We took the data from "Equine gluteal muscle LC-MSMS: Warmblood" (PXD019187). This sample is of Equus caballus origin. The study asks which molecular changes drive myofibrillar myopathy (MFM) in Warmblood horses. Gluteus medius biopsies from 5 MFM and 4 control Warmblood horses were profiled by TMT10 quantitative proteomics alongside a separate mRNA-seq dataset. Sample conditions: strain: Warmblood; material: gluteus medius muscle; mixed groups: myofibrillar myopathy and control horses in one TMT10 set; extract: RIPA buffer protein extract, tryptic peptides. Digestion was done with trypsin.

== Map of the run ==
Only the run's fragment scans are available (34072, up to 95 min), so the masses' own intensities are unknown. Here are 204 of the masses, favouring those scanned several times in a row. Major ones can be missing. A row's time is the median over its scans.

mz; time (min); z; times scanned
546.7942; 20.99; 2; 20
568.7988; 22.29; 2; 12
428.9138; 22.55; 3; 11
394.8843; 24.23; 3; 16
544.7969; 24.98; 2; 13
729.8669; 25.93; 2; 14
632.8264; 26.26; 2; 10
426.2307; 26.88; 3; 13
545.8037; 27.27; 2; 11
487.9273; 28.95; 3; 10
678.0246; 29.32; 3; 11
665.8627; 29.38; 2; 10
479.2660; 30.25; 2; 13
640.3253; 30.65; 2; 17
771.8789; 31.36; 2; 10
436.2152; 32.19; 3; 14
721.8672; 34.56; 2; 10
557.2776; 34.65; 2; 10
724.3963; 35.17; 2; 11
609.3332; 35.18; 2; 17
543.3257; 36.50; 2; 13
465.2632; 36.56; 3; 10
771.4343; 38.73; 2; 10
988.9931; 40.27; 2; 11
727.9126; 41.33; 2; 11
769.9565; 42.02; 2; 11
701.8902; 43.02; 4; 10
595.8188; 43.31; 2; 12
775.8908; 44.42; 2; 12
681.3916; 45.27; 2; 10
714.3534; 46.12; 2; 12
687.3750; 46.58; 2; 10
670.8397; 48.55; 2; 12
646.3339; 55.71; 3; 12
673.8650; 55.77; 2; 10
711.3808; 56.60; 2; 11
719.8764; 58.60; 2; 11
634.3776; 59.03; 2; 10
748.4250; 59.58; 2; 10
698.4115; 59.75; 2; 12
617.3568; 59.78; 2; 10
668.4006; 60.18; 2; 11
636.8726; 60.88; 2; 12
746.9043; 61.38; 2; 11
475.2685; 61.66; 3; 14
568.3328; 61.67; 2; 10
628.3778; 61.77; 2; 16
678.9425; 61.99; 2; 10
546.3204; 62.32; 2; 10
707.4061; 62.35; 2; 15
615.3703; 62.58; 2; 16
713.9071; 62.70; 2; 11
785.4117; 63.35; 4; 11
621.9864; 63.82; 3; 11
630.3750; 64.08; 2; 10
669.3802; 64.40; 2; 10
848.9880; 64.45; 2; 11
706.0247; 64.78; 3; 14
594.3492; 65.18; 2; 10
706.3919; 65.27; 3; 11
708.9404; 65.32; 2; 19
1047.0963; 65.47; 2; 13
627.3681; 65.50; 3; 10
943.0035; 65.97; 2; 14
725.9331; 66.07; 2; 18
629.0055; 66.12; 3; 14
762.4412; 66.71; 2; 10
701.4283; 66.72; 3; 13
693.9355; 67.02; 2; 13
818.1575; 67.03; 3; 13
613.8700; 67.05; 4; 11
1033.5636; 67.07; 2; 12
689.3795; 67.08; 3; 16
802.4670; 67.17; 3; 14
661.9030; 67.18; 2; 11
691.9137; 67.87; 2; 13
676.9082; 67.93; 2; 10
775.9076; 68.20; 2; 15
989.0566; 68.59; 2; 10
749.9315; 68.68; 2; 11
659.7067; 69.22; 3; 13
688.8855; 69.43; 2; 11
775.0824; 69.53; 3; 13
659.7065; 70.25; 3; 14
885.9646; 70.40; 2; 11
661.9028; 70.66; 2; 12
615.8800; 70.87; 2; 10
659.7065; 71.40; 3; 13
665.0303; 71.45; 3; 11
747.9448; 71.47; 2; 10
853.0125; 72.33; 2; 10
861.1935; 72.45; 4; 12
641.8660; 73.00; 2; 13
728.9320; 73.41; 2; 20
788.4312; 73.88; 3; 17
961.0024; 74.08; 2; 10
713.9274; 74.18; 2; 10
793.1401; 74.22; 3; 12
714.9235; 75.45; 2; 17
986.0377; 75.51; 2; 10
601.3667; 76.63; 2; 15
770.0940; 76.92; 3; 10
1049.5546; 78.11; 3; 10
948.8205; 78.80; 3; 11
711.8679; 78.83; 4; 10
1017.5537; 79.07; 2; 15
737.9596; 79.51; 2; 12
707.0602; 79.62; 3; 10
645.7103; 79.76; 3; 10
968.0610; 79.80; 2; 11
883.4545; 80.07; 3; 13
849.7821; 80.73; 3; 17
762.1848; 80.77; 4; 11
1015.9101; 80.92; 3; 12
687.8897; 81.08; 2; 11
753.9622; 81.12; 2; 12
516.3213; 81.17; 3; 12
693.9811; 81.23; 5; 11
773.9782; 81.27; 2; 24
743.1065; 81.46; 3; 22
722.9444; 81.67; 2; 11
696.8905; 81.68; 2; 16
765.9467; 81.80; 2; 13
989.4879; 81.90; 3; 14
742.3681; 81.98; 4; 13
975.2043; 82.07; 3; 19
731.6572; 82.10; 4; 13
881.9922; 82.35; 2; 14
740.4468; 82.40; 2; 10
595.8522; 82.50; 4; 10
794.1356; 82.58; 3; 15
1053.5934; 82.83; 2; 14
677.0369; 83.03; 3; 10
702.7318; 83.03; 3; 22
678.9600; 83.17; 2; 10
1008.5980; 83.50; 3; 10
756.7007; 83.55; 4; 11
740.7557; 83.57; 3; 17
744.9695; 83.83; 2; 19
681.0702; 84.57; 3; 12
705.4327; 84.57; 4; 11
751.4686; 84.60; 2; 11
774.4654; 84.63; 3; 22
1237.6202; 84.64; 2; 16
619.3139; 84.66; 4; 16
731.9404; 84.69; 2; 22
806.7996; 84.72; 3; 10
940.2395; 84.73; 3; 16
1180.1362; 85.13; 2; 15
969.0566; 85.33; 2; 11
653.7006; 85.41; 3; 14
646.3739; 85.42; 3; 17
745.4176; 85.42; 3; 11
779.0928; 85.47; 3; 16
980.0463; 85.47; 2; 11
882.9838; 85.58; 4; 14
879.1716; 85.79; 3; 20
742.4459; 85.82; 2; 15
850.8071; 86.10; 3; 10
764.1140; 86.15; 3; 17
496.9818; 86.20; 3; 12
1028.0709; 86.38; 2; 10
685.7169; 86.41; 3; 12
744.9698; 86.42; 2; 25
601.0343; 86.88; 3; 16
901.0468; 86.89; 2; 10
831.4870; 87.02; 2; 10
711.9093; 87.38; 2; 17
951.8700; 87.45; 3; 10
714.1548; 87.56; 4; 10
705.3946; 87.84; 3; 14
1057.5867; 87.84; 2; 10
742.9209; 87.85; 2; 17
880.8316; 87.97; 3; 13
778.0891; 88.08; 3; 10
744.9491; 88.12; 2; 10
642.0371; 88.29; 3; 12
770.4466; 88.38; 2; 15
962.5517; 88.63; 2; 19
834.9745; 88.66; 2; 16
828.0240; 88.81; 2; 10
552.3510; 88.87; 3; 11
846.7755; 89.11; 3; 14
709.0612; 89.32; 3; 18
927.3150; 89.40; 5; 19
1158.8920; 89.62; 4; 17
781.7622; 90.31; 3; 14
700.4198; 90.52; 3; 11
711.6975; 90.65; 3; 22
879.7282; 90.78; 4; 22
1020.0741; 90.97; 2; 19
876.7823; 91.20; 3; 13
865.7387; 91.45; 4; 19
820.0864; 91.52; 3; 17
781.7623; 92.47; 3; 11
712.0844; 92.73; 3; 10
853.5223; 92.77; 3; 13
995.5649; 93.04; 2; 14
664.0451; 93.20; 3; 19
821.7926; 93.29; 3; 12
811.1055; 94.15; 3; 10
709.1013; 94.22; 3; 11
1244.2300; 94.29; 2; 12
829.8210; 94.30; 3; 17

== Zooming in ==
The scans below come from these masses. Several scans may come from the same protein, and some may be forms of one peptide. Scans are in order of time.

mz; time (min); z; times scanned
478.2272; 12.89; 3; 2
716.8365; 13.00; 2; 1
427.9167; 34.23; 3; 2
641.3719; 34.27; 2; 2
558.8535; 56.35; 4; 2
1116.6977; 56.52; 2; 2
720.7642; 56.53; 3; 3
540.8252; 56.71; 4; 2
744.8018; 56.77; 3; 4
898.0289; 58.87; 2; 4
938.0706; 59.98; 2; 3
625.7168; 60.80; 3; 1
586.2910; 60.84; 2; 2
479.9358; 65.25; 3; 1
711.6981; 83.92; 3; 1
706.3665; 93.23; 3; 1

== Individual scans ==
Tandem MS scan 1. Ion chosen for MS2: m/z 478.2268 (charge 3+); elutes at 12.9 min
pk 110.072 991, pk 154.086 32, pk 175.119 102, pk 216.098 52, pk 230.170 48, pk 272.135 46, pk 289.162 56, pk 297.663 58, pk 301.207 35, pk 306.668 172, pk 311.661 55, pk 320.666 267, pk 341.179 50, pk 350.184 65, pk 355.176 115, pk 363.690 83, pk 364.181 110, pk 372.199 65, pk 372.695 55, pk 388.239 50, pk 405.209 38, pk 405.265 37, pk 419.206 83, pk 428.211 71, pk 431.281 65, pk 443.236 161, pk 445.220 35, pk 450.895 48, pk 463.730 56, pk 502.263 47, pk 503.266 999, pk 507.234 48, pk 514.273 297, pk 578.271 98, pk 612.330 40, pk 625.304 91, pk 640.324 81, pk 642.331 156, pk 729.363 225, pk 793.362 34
Annotated peaks:
- y1+, 175.119
- y2+, 289.162
- y4+, 507.234
- y5+, 578.271
- y7+, 793.362
- b1+, 301.207
- b2+, 388.239
- b3+, 503.266
- b4+, 640.324
- b4++, 320.666
- b5++, 364.181
- b6++, 428.211
- b7++, 463.730
- y2-NH3+, 272.135
- y3-CH4SO+, 372.199
- y4-CH4SO+, 443.236
- y5-CH4SO+, 514.273
- y6-CH4SO+, 642.331
- y7-CH4SO+, 729.363
- b4-H2O++, 311.661
- b5-H2O++, 355.176
- b6-H2O++, 419.206
- a4+, 612.330
- internal SQ, 216.098
- Imm-H, 110.072
- tag ion, 230.170
Proposed peptide: (+229.16)-ASDHSQAAM(+15.99)NR
Estimated confidence: 99%
Protein: Alanine aminotransferase 1 (PPP1R16A, F6ZQJ8)

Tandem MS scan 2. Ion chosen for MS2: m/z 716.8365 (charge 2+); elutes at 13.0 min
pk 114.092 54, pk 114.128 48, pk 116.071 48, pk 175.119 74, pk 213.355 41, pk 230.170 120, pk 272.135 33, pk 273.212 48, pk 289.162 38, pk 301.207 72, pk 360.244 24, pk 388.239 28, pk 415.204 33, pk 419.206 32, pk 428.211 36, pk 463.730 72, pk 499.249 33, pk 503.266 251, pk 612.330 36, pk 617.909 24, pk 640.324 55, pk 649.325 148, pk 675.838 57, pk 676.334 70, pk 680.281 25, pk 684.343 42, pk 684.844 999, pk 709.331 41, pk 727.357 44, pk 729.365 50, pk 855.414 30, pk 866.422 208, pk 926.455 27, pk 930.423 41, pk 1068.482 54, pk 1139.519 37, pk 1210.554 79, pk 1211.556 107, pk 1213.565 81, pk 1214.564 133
The same neutral mass as scan 1, at another charge and at about the same time. Shared peaks include scan 1's b1+, b2+, b3+, b4+, b6++, b7++, y1+ and y2+.
Annotated peaks:
- y1+, 175.119
- y2+, 289.162
- y8+, 930.423
- b1+, 301.207
- b2+, 388.239
- b3+, 503.266
- b4+, 640.324
- b5+, 727.357
- b6+, 855.414
- b6++, 428.211
- b7+, 926.455
- b7++, 463.730
- b8++, 499.249
- y2-NH3+, 272.135
- y7-CH4SO+, 729.365
- y8-CH4SO+, 866.422
- y10-CH4SO+, 1068.482
- b6-H2O++, 419.206
- a1+, 273.212
- a2+, 360.244
- a4+, 612.330
- p-CH4SO++, 684.844
- tag ion, 230.170
Proposed peptide: (+229.16)-ASDHSQAAM(+15.99)NR
Estimated confidence: 99%
Protein: Alanine aminotransferase 1 (PPP1R16A, F6ZQJ8)

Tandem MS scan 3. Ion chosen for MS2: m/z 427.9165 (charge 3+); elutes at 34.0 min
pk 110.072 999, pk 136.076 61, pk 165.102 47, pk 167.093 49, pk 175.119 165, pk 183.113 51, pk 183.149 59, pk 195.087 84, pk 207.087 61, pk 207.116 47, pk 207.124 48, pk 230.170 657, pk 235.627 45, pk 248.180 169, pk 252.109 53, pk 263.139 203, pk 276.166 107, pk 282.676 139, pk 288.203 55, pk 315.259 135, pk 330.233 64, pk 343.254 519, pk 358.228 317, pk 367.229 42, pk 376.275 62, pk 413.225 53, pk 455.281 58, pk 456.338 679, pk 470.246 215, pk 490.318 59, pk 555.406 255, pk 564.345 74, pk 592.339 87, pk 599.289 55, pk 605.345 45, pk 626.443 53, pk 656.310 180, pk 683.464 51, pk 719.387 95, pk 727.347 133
Annotated peaks:
- y1+, 175.119
- y2+, 276.166
- y3+, 413.225
- y3++, 207.116
- y4+, 470.246
- y4++, 235.627
- y5+, 599.289
- y6+, 656.310
- y7+, 727.347
- b1+, 343.254
- b2+, 456.338
- b3+, 555.406
- b4+, 626.443
- b5+, 683.464
- a1+, 315.259
- internal GH-CO, 167.093
- internal GH, 195.087
- Imm-H, 110.072
- tag ion, 230.170
Proposed peptide: (+229.16)-LLVAGEGHTR
Estimated confidence: 99%
Protein: Alanine aminotransferase 1 (PPP1R16A, F6ZQJ8)

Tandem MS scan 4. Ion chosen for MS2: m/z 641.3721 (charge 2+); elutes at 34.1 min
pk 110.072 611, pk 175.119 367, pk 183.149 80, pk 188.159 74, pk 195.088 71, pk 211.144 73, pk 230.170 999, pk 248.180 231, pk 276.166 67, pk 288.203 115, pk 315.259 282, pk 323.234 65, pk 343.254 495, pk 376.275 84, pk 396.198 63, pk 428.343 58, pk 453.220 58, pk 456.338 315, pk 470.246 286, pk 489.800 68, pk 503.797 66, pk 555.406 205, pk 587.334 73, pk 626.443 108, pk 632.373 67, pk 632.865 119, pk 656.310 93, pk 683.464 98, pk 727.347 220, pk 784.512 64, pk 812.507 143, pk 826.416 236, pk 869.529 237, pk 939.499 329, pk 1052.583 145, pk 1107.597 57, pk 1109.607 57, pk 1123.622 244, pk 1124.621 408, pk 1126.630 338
The same neutral mass as scan 3, at another charge and at about the same time. Shared peaks include scan 3's b3+, b4+, b5+, y1+, y2+, y4+, y6+ and y7+.
Annotated peaks:
- y1+, 175.119
- y2+, 276.166
- y4+, 470.246
- y6+, 656.310
- y7+, 727.347
- y8+, 826.416
- y9+, 939.499
- b1+, 343.254
- b2+, 456.338
- b3+, 555.406
- b4+, 626.443
- b5+, 683.464
- b6+, 812.507
- b7+, 869.529
- b8++, 503.797
- y3-NH3+, 396.198
- y4-NH3+, 453.220
- a1+, 315.259
- a2+, 428.343
- a6+, 784.512
- p-H2O++, 632.373
- p-NH3++, 632.865
- internal GH, 195.088
- Imm-H, 110.072
- tag ion, 230.170
Proposed peptide: (+229.16)-LLVAGEGHTR
Estimated confidence: 99%
Protein: Alanine aminotransferase 1 (PPP1R16A, F6ZQJ8)

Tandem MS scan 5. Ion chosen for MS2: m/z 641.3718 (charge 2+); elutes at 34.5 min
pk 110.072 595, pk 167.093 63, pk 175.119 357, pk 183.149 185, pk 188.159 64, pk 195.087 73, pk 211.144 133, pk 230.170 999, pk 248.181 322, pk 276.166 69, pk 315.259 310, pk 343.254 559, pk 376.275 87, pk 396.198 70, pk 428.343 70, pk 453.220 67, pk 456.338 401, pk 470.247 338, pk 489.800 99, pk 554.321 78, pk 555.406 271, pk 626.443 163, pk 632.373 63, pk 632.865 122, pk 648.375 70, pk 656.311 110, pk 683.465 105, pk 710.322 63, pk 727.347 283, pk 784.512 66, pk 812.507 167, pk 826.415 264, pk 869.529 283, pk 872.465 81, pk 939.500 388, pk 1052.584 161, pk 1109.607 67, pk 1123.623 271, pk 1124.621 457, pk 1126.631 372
The same precursor as scan 4 and at about the same time. The peaks in common include scan 4's b7+, y1+, y2+, y4+, y6+, y7+, y8+ and y9+.
Annotated peaks:
- y1+, 175.119
- y2+, 276.166
- y4+, 470.247
- y6+, 656.311
- y7+, 727.347
- y8+, 826.415
- y9+, 939.500
- b1+, 343.254
- b2+, 456.338
- b3+, 555.406
- b4+, 626.443
- b5+, 683.465
- b6+, 812.507
- b7+, 869.529
- b9++, 554.321
- y3-NH3+, 396.198
- y4-NH3+, 453.220
- y7-NH3+, 710.322
- a1+, 315.259
- a2+, 428.343
- a6+, 784.512
- p-H2O++, 632.373
- p-NH3++, 632.865
- internal GH-CO, 167.093
- internal GH, 195.087
- Imm-H, 110.072
- tag ion, 230.170
Proposed peptide: (+229.16)-LLVAGEGHTR
Estimated confidence: 99%
Protein: Alanine aminotransferase 1 (PPP1R16A, F6ZQJ8)

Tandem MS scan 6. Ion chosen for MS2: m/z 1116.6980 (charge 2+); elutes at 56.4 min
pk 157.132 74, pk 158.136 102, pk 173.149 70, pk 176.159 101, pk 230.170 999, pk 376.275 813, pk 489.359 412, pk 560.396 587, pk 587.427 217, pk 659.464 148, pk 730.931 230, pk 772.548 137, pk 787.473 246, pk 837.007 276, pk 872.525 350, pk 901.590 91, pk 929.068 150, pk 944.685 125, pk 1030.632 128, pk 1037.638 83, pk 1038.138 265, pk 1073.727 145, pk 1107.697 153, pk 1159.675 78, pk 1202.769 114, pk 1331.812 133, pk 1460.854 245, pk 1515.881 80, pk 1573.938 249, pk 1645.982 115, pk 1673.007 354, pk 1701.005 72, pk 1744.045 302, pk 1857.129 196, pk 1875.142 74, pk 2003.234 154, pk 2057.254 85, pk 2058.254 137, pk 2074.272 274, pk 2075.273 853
Annotated peaks:
- y1+, 376.275
- y2+, 489.359
- y3+, 560.396
- y4+, 659.464
- y5+, 772.548
- y6+, 901.590
- y7+, 1030.632
- y8+, 1159.675
- y10+, 1645.982
- b1+, 587.427
- b2+, 944.685
- b3+, 1073.727
- b4+, 1202.769
- b5+, 1331.812
- b6+, 1460.854
- b6++, 730.931
- b7+, 1573.938
- b7++, 787.473
- b8+, 1673.007
- b8++, 837.007
- b9+, 1744.045
- b9++, 872.525
- b10+, 1857.129
- b10++, 929.068
- p-H2O++, 1107.697
- tag ion, 230.170
Proposed peptide: (+229.16)-K(+229.16)K(+229.16)EEEELVALK(+229.16)
Estimated confidence: 99%
Protein: Troponin T, fast skeletal muscle (A0A9L0RRA7)

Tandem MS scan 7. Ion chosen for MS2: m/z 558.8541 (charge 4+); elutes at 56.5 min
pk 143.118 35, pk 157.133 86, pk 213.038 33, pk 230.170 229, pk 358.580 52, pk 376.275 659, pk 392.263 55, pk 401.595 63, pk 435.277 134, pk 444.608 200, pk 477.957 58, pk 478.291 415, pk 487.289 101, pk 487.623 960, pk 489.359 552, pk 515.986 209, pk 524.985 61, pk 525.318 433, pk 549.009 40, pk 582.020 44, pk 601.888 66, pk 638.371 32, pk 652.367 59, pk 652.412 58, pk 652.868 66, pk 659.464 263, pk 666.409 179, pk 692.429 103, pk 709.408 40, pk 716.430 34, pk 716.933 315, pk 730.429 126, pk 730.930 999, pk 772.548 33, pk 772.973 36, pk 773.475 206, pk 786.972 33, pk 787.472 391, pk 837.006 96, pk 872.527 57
The same neutral mass as scan 6, at another charge and at about the same time. Shared peaks include scan 6's b6++, b7++, b8++, b9++, y1+, y2+, y4+ and y5+.
Annotated peaks:
- y1+, 376.275
- y2+, 489.359
- y4+, 659.464
- y5+, 772.548
- b3+++, 358.580
- b4++, 601.888
- b4+++, 401.595
- b5++, 666.409
- b5+++, 444.608
- b6++, 730.930
- b6+++, 487.623
- b7++, 787.472
- b7+++, 525.318
- b8++, 837.006
- b9++, 872.527
- b9+++, 582.020
- tag ion, 230.170
Proposed peptide: (+229.16)-K(+229.16)K(+229.16)EEEELVALK(+229.16)
Estimated confidence: 99%
Protein: Troponin T, fast skeletal muscle (A0A9L0RRA7)

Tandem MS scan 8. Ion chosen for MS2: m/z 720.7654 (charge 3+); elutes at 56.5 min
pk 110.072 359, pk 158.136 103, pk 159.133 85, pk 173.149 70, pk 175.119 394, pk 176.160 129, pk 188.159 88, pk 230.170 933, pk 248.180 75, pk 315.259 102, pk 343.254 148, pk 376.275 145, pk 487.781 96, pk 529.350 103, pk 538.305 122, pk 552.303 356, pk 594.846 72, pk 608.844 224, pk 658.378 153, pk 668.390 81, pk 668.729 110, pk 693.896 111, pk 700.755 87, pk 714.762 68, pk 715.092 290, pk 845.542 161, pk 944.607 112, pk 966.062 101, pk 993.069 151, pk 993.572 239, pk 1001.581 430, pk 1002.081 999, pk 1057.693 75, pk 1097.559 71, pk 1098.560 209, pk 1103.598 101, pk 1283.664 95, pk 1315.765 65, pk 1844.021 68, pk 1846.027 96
Annotated peaks:
- y1+, 175.119
- y5+, 845.542
- y6+, 944.607
- y7+, 1057.693
- y7++, 529.350
- b4++, 487.781
- b5+, 1103.598
- b5++, 552.303
- b6++, 608.844
- b7++, 658.378
- b8++, 693.896
- p-H2O+++, 714.762
- p-NH3+++, 715.092
- tag ion, 230.170
Proposed peptide: (+229.16)-K(+229.16)EEEELVALK(+229.16)ER
Estimated confidence: 99%
Protein: Troponin T, fast skeletal muscle (A0A9L0RRA7)

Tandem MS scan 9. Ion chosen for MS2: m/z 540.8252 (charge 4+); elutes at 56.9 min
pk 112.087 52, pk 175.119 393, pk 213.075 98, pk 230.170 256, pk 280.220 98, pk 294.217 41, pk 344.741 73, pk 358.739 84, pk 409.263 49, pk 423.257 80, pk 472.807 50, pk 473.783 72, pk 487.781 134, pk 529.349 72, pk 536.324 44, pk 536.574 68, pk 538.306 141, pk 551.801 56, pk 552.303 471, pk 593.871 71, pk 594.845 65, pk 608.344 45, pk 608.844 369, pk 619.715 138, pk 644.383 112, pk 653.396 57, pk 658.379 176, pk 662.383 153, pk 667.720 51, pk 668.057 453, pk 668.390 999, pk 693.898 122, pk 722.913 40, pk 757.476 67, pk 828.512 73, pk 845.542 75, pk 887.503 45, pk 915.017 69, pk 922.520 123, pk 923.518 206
The same neutral mass as scan 8, in a different charge state and at about the same time. Recurring here: scan 8's b4++, b5++, b6++, b7++, b8++, y1+, y5+ and y7++.
Annotated peaks:
- y1+, 175.119
- y5+, 845.542
- y6++, 472.807
- y7++, 529.349
- y8++, 593.871
- y10++, 722.913
- b1++, 294.217
- b2++, 358.739
- b3++, 423.257
- b4++, 487.781
- b5++, 552.303
- b6++, 608.844
- b7++, 658.379
- b8++, 693.898
- b10+++, 619.715
- y4-NH3+, 757.476
- y5-NH3+, 828.512
- p-H2O++++, 536.324
- p-NH3++++, 536.574
- Imm-R-NH3, 112.087
- tag ion, 230.170
Proposed peptide: (+229.16)-K(+229.16)EEEELVALK(+229.16)ER
Estimated confidence: 99%
Protein: Troponin T, fast skeletal muscle (A0A9L0RRA7)

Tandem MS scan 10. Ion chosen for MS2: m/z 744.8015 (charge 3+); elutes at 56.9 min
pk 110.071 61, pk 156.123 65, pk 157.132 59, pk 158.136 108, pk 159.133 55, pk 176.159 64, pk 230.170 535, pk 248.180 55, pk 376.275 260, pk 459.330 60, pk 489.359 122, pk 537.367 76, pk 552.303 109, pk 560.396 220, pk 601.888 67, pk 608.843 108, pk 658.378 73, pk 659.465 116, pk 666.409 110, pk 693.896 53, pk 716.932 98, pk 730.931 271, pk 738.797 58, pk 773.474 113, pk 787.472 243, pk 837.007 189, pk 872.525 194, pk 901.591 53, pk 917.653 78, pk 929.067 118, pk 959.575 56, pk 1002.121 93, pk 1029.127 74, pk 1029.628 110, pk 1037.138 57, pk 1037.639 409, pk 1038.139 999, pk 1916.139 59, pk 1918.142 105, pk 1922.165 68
Same neutral mass as scan 6, in a different charge state. Recurring here: that scan's b8++, b9++, b10++, y1+, y2+, y3+, y4+ and y6+.
Annotated peaks:
- y1+, 376.275
- y2+, 489.359
- y3+, 560.396
- y4+, 659.465
- y6+, 901.591
- b3++, 537.367
- b4++, 601.888
- b5++, 666.409
- b6++, 730.931
- b7++, 787.472
- b8++, 837.007
- b9++, 872.525
- b10++, 929.067
- p-H2O+++, 738.797
- tag ion, 230.170
Proposed peptide: (+229.16)-K(+229.16)K(+229.16)EEEELVALK(+229.16)
Estimated confidence: 99%
Protein: Troponin T, fast skeletal muscle (A0A9L0RRA7)

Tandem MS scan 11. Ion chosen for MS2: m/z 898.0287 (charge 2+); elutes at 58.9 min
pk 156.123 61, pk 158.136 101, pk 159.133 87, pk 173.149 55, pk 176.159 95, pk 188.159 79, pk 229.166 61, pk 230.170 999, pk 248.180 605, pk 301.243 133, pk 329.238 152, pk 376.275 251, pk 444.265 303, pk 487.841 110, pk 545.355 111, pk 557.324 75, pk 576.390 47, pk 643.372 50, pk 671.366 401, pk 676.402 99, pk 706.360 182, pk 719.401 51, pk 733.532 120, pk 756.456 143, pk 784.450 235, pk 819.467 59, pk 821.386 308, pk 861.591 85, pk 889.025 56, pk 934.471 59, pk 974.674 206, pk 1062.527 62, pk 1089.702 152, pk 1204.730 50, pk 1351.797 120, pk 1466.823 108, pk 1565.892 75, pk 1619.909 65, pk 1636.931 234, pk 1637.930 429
Annotated peaks:
- y1+, 376.275
- y2+, 733.532
- y3+, 861.591
- y4+, 974.674
- y4++, 487.841
- y5+, 1089.702
- y5++, 545.355
- y6+, 1204.730
- y7+, 1351.797
- y7++, 676.402
- y8+, 1466.823
- b1+, 329.238
- b2+, 444.265
- b4+, 706.360
- b5+, 821.386
- b6+, 934.471
- b7+, 1062.527
- a1+, 301.243
- p-H2O++, 889.025
- tag ion, 230.170
Proposed peptide: (+229.16)-VDFDDIQK(+229.16)K(+229.16)
Estimated confidence: 99%
Protein: Troponin T, fast skeletal muscle (A0A9L0RRA7)

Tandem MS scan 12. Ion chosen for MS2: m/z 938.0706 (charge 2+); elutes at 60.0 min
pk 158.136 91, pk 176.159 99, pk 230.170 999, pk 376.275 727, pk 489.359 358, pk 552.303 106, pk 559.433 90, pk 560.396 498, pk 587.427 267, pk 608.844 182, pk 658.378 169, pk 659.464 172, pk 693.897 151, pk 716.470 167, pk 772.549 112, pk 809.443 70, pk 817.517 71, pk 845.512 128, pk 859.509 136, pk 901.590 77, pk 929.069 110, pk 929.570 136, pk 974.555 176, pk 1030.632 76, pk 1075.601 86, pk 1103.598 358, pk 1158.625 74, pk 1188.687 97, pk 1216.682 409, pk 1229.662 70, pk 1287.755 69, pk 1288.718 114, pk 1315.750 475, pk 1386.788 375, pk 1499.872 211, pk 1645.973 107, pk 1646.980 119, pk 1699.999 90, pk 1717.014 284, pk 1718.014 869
Compared with scan 9, the neutral mass is about 285.15 Da lighter. Recurring here: scan 9's b5++, b6++, b7++ and b8++. Moved by the same mass: that scan's y5+ to 560.396 (y3+ here).
Annotated peaks:
- y1+, 376.275
- y2+, 489.359
- y3+, 560.396
- y4+, 659.464
- y5+, 772.549
- y6+, 901.590
- y7+, 1030.632
- y9+, 1288.718
- b1+, 587.427
- b2+, 716.470
- b3+, 845.512
- b4+, 974.555
- b5+, 1103.598
- b5++, 552.303
- b6+, 1216.682
- b6++, 608.844
- b7+, 1315.750
- b7++, 658.378
- b8+, 1386.788
- b8++, 693.897
- b9+, 1499.872
- a1+, 559.433
- a3+, 817.517
- a5+, 1075.601
- a6+, 1188.687
- a7+, 1287.755
- p-H2O++, 929.069
- tag ion, 230.170
- p-H2O++ M+1, 929.570
Proposed peptide: (+229.16)-K(+229.16)EEEELVALK(+229.16)
Estimated confidence: 99%
Protein: Troponin T, fast skeletal muscle (A0A9L0RRA7)

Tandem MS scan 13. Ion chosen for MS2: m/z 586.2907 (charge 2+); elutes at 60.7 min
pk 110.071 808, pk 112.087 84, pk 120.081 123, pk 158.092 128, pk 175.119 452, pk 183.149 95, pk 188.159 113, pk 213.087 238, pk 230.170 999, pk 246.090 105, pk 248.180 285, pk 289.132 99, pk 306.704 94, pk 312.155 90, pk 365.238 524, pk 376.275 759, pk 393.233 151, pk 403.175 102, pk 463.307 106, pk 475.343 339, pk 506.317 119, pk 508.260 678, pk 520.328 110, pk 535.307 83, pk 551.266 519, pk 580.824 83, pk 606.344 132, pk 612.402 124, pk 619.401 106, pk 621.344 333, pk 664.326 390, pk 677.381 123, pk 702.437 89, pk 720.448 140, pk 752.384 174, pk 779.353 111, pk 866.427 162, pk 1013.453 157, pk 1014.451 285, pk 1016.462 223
Annotated peaks:
- y1+, 175.119
- y5+, 664.326
- y6+, 779.353
- b1+, 393.233
- b2+, 508.260
- b3+, 621.344
- b4+, 752.384
- b5+, 866.427
- y1-NH3+, 158.092
- y2-NH3+, 289.132
- y3-NH3+, 403.175
- a1+, 365.238
- Imm-R-NH3, 112.087
- tag ion, 230.170
Proposed peptide: (+229.16)-YDIMNMR
Estimated confidence: 99%
Protein: a variant or close relative of Troponin T, fast skeletal muscle (A0A9L0RRA7)

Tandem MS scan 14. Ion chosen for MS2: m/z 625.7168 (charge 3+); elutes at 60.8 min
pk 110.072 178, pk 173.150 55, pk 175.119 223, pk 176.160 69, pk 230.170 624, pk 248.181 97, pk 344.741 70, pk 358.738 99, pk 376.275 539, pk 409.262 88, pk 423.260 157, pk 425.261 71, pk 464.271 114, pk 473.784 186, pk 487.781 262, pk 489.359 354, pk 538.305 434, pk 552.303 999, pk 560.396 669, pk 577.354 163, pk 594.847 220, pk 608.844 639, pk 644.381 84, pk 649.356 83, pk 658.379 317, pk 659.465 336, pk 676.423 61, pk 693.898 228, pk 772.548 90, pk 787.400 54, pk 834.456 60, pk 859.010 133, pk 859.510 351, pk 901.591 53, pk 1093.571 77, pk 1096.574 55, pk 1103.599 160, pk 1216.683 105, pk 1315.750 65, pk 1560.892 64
Same neutral mass as scan 12, at another charge. Shared peaks include scan 12's b7++, b8++, y1+, y2+, y3+, y4+, y5+ and y6+.
Annotated peaks:
- y1+, 376.275
- y2+, 489.359
- y3+, 560.396
- y4+, 659.465
- y5+, 772.548
- y6+, 901.591
- b2++, 358.738
- b3++, 423.260
- b4++, 487.781
- b5+, 1103.599
- b5++, 552.303
- b6+, 1216.683
- b6++, 608.844
- b7+, 1315.750
- b7++, 658.379
- b8++, 693.898
- tag ion, 230.170
Proposed peptide: (+229.16)-K(+229.16)EEEELVALK(+229.16)
Estimated confidence: 99%
Protein: Troponin T, fast skeletal muscle (A0A9L0RRA7)

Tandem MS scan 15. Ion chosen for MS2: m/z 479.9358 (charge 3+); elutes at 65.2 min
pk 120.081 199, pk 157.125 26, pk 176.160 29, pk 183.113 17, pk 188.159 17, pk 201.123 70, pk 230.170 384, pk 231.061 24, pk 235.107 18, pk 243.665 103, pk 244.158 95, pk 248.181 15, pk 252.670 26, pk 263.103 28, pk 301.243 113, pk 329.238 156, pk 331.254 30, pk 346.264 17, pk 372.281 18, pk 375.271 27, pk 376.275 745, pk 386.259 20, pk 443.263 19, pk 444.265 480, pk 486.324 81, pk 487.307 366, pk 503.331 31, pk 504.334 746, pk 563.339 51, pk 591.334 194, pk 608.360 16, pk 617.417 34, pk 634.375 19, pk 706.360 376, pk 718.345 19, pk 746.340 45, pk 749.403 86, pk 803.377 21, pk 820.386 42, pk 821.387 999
Relative to scan 11, the neutral mass is about 357.26 Da lighter. Recurring here: scan 11's b1+, b2+, b4+, b5+ and y1+. Moved by the same mass: that scan's y3+ to 504.334 (y2+ here), y4+ to 617.417 (y3+ here).
Annotated peaks:
- y1+, 376.275
- y2+, 504.334
- y2++, 252.670
- y3+, 617.417
- b1+, 329.238
- b2+, 444.265
- b3+, 591.334
- b4+, 706.360
- b5+, 821.387
- y2-H2O+, 486.324
- y2-NH3+, 487.307
- y2-NH3++, 244.158
- b5-H2O+, 803.377
- a1+, 301.243
- a3+, 563.339
- internal DD, 231.061
- internal DF-CO, 235.107
- internal DF, 263.103
- Imm-F, 120.081
- tag ion, 230.170
Proposed peptide: (+229.16)-VDFDDIQK(+229.16)
Estimated confidence: 99%
Protein: Troponin T, fast skeletal muscle (A0A9L0RRA7)

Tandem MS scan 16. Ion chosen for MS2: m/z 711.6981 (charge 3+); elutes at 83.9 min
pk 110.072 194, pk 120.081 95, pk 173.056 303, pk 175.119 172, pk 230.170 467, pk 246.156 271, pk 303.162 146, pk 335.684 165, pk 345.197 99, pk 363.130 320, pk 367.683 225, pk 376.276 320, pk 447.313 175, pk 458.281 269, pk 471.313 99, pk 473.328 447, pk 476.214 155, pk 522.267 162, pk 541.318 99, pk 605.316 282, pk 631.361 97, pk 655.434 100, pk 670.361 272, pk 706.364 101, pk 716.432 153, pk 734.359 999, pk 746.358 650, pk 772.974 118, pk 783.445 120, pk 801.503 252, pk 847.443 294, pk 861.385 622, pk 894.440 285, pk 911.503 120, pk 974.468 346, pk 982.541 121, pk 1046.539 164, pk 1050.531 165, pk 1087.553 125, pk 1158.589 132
Annotated peaks:
- y1+, 175.119
- y2+, 246.156
- y4+, 522.267
- y6+, 746.358
- y7+, 861.385
- y8+, 974.468
- y9+, 1087.553
- y10+, 1158.589
- b1+, 345.197
- b2+, 458.281
- b3+, 605.316
- b4+, 734.359
- b5+, 847.443
- b7+, 1046.539
- b3-CH4SO+, 541.318
- b4-CH4SO+, 670.361
- b5-CH4SO+, 783.445
- b6-CH4SO+, 911.503
- b7-CH4SO+, 982.541
- a4+, 706.364
- Imm-H, 110.072
- Imm-F, 120.081
- tag ion, 230.170
Proposed peptide: (+229.16)-DLM(+15.99)ELQALIDSHFEAR
Estimated confidence: 99%
Protein: Troponin T, fast skeletal muscle (A0A9L0RRA7)

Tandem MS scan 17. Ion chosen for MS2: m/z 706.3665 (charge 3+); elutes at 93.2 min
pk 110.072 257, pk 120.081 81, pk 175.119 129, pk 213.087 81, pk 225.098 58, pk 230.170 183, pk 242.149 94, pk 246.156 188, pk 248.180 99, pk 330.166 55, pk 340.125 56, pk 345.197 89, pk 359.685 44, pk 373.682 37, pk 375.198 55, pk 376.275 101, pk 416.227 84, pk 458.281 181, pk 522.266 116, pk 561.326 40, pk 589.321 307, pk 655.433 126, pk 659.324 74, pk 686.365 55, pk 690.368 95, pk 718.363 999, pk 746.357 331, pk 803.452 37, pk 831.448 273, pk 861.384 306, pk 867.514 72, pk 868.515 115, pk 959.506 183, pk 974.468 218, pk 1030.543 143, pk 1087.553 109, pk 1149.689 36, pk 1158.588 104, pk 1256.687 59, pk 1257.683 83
Relative to scan 16, the neutral mass is about 15.99 Da lighter. The peaks in common include that scan's y1+, y2+, y4+, y6+, y7+, y8+, y9+ and y10+. Shifted by that mass: that scan's b3+ to 589.321, b4+ to 718.363, b5+ to 831.448, b7+ to 1030.543.
Annotated peaks:
- y1+, 175.119
- y2+, 246.156
- y3+, 375.198
- y4+, 522.266
- y5+, 659.324
- y5++, 330.166
- y6+, 746.357
- y6++, 373.682
- y7+, 861.384
- y8+, 974.468
- y9+, 1087.553
- y10+, 1158.588
- b1+, 345.197
- b2+, 458.281
- b3+, 589.321
- b4+, 718.363
- b5+, 831.448
- b6+, 959.506
- b7+, 1030.543
- a3+, 561.326
- a4+, 690.368
- a5+, 803.452
- internal SH, 225.098
- internal LQ, 242.149
- internal DSH, 340.125
- Imm-H, 110.072
- Imm-F, 120.081
- tag ion, 230.170
Proposed peptide: (+229.16)-DLMELQALIDSHFEAR
Estimated confidence: 99%
Protein: Troponin T, fast skeletal muscle (A0A9L0RRA7)

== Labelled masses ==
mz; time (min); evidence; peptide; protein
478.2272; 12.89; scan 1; (+229.16)-ASDHSQAAM(+15.99)NR; PPP1R16A
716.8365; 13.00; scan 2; (+229.16)-ASDHSQAAM(+15.99)NR; PPP1R16A
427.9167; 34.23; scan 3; (+229.16)-LLVAGEGHTR; PPP1R16A
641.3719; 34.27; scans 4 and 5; (+229.16)-LLVAGEGHTR; PPP1R16A
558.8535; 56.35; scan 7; (+229.16)-K(+229.16)K(+229.16)EEEELVALK(+229.16); Troponin T, fast skeletal muscle (A0A9L0RRA7)
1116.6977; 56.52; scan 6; (+229.16)-K(+229.16)K(+229.16)EEEELVALK(+229.16); Troponin T, fast skeletal muscle (A0A9L0RRA7)
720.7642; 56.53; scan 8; (+229.16)-K(+229.16)EEEELVALK(+229.16)ER; Troponin T, fast skeletal muscle (A0A9L0RRA7)
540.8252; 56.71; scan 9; (+229.16)-K(+229.16)EEEELVALK(+229.16)ER; Troponin T, fast skeletal muscle (A0A9L0RRA7)
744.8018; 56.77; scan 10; (+229.16)-K(+229.16)K(+229.16)EEEELVALK(+229.16); Troponin T, fast skeletal muscle (A0A9L0RRA7)
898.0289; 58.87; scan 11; (+229.16)-VDFDDIQK(+229.16)K(+229.16); Troponin T, fast skeletal muscle (A0A9L0RRA7)
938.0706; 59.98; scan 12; (+229.16)-K(+229.16)EEEELVALK(+229.16); Troponin T, fast skeletal muscle (A0A9L0RRA7)
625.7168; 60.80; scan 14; (+229.16)-K(+229.16)EEEELVALK(+229.16); Troponin T, fast skeletal muscle (A0A9L0RRA7)
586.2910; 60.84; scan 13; (+229.16)-YDIMNMR; a variant or close relative of Troponin T, fast skeletal muscle (A0A9L0RRA7)
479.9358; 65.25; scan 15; (+229.16)-VDFDDIQK(+229.16); Troponin T, fast skeletal muscle (A0A9L0RRA7)
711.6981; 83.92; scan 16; (+229.16)-DLM(+15.99)ELQALIDSHFEAR; Troponin T, fast skeletal muscle (A0A9L0RRA7)
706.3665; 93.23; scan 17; (+229.16)-DLMELQALIDSHFEAR; Troponin T, fast skeletal muscle (A0A9L0RRA7)

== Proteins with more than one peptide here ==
- Scans 1, 2, 3, 4 and 5: 2 peptides of Alanine aminotransferase 1 (PPP1R16A, F6ZQJ8). These scans cover residues 5-15 and 170-179 of its 368 residues.
- Scans 6, 7, 8, 9, 10, 11, 12, 13, 14, 15, 16 and 17: 7 peptides of Troponin T, fast skeletal muscle (A0A9L0RRA7) or of its close relatives.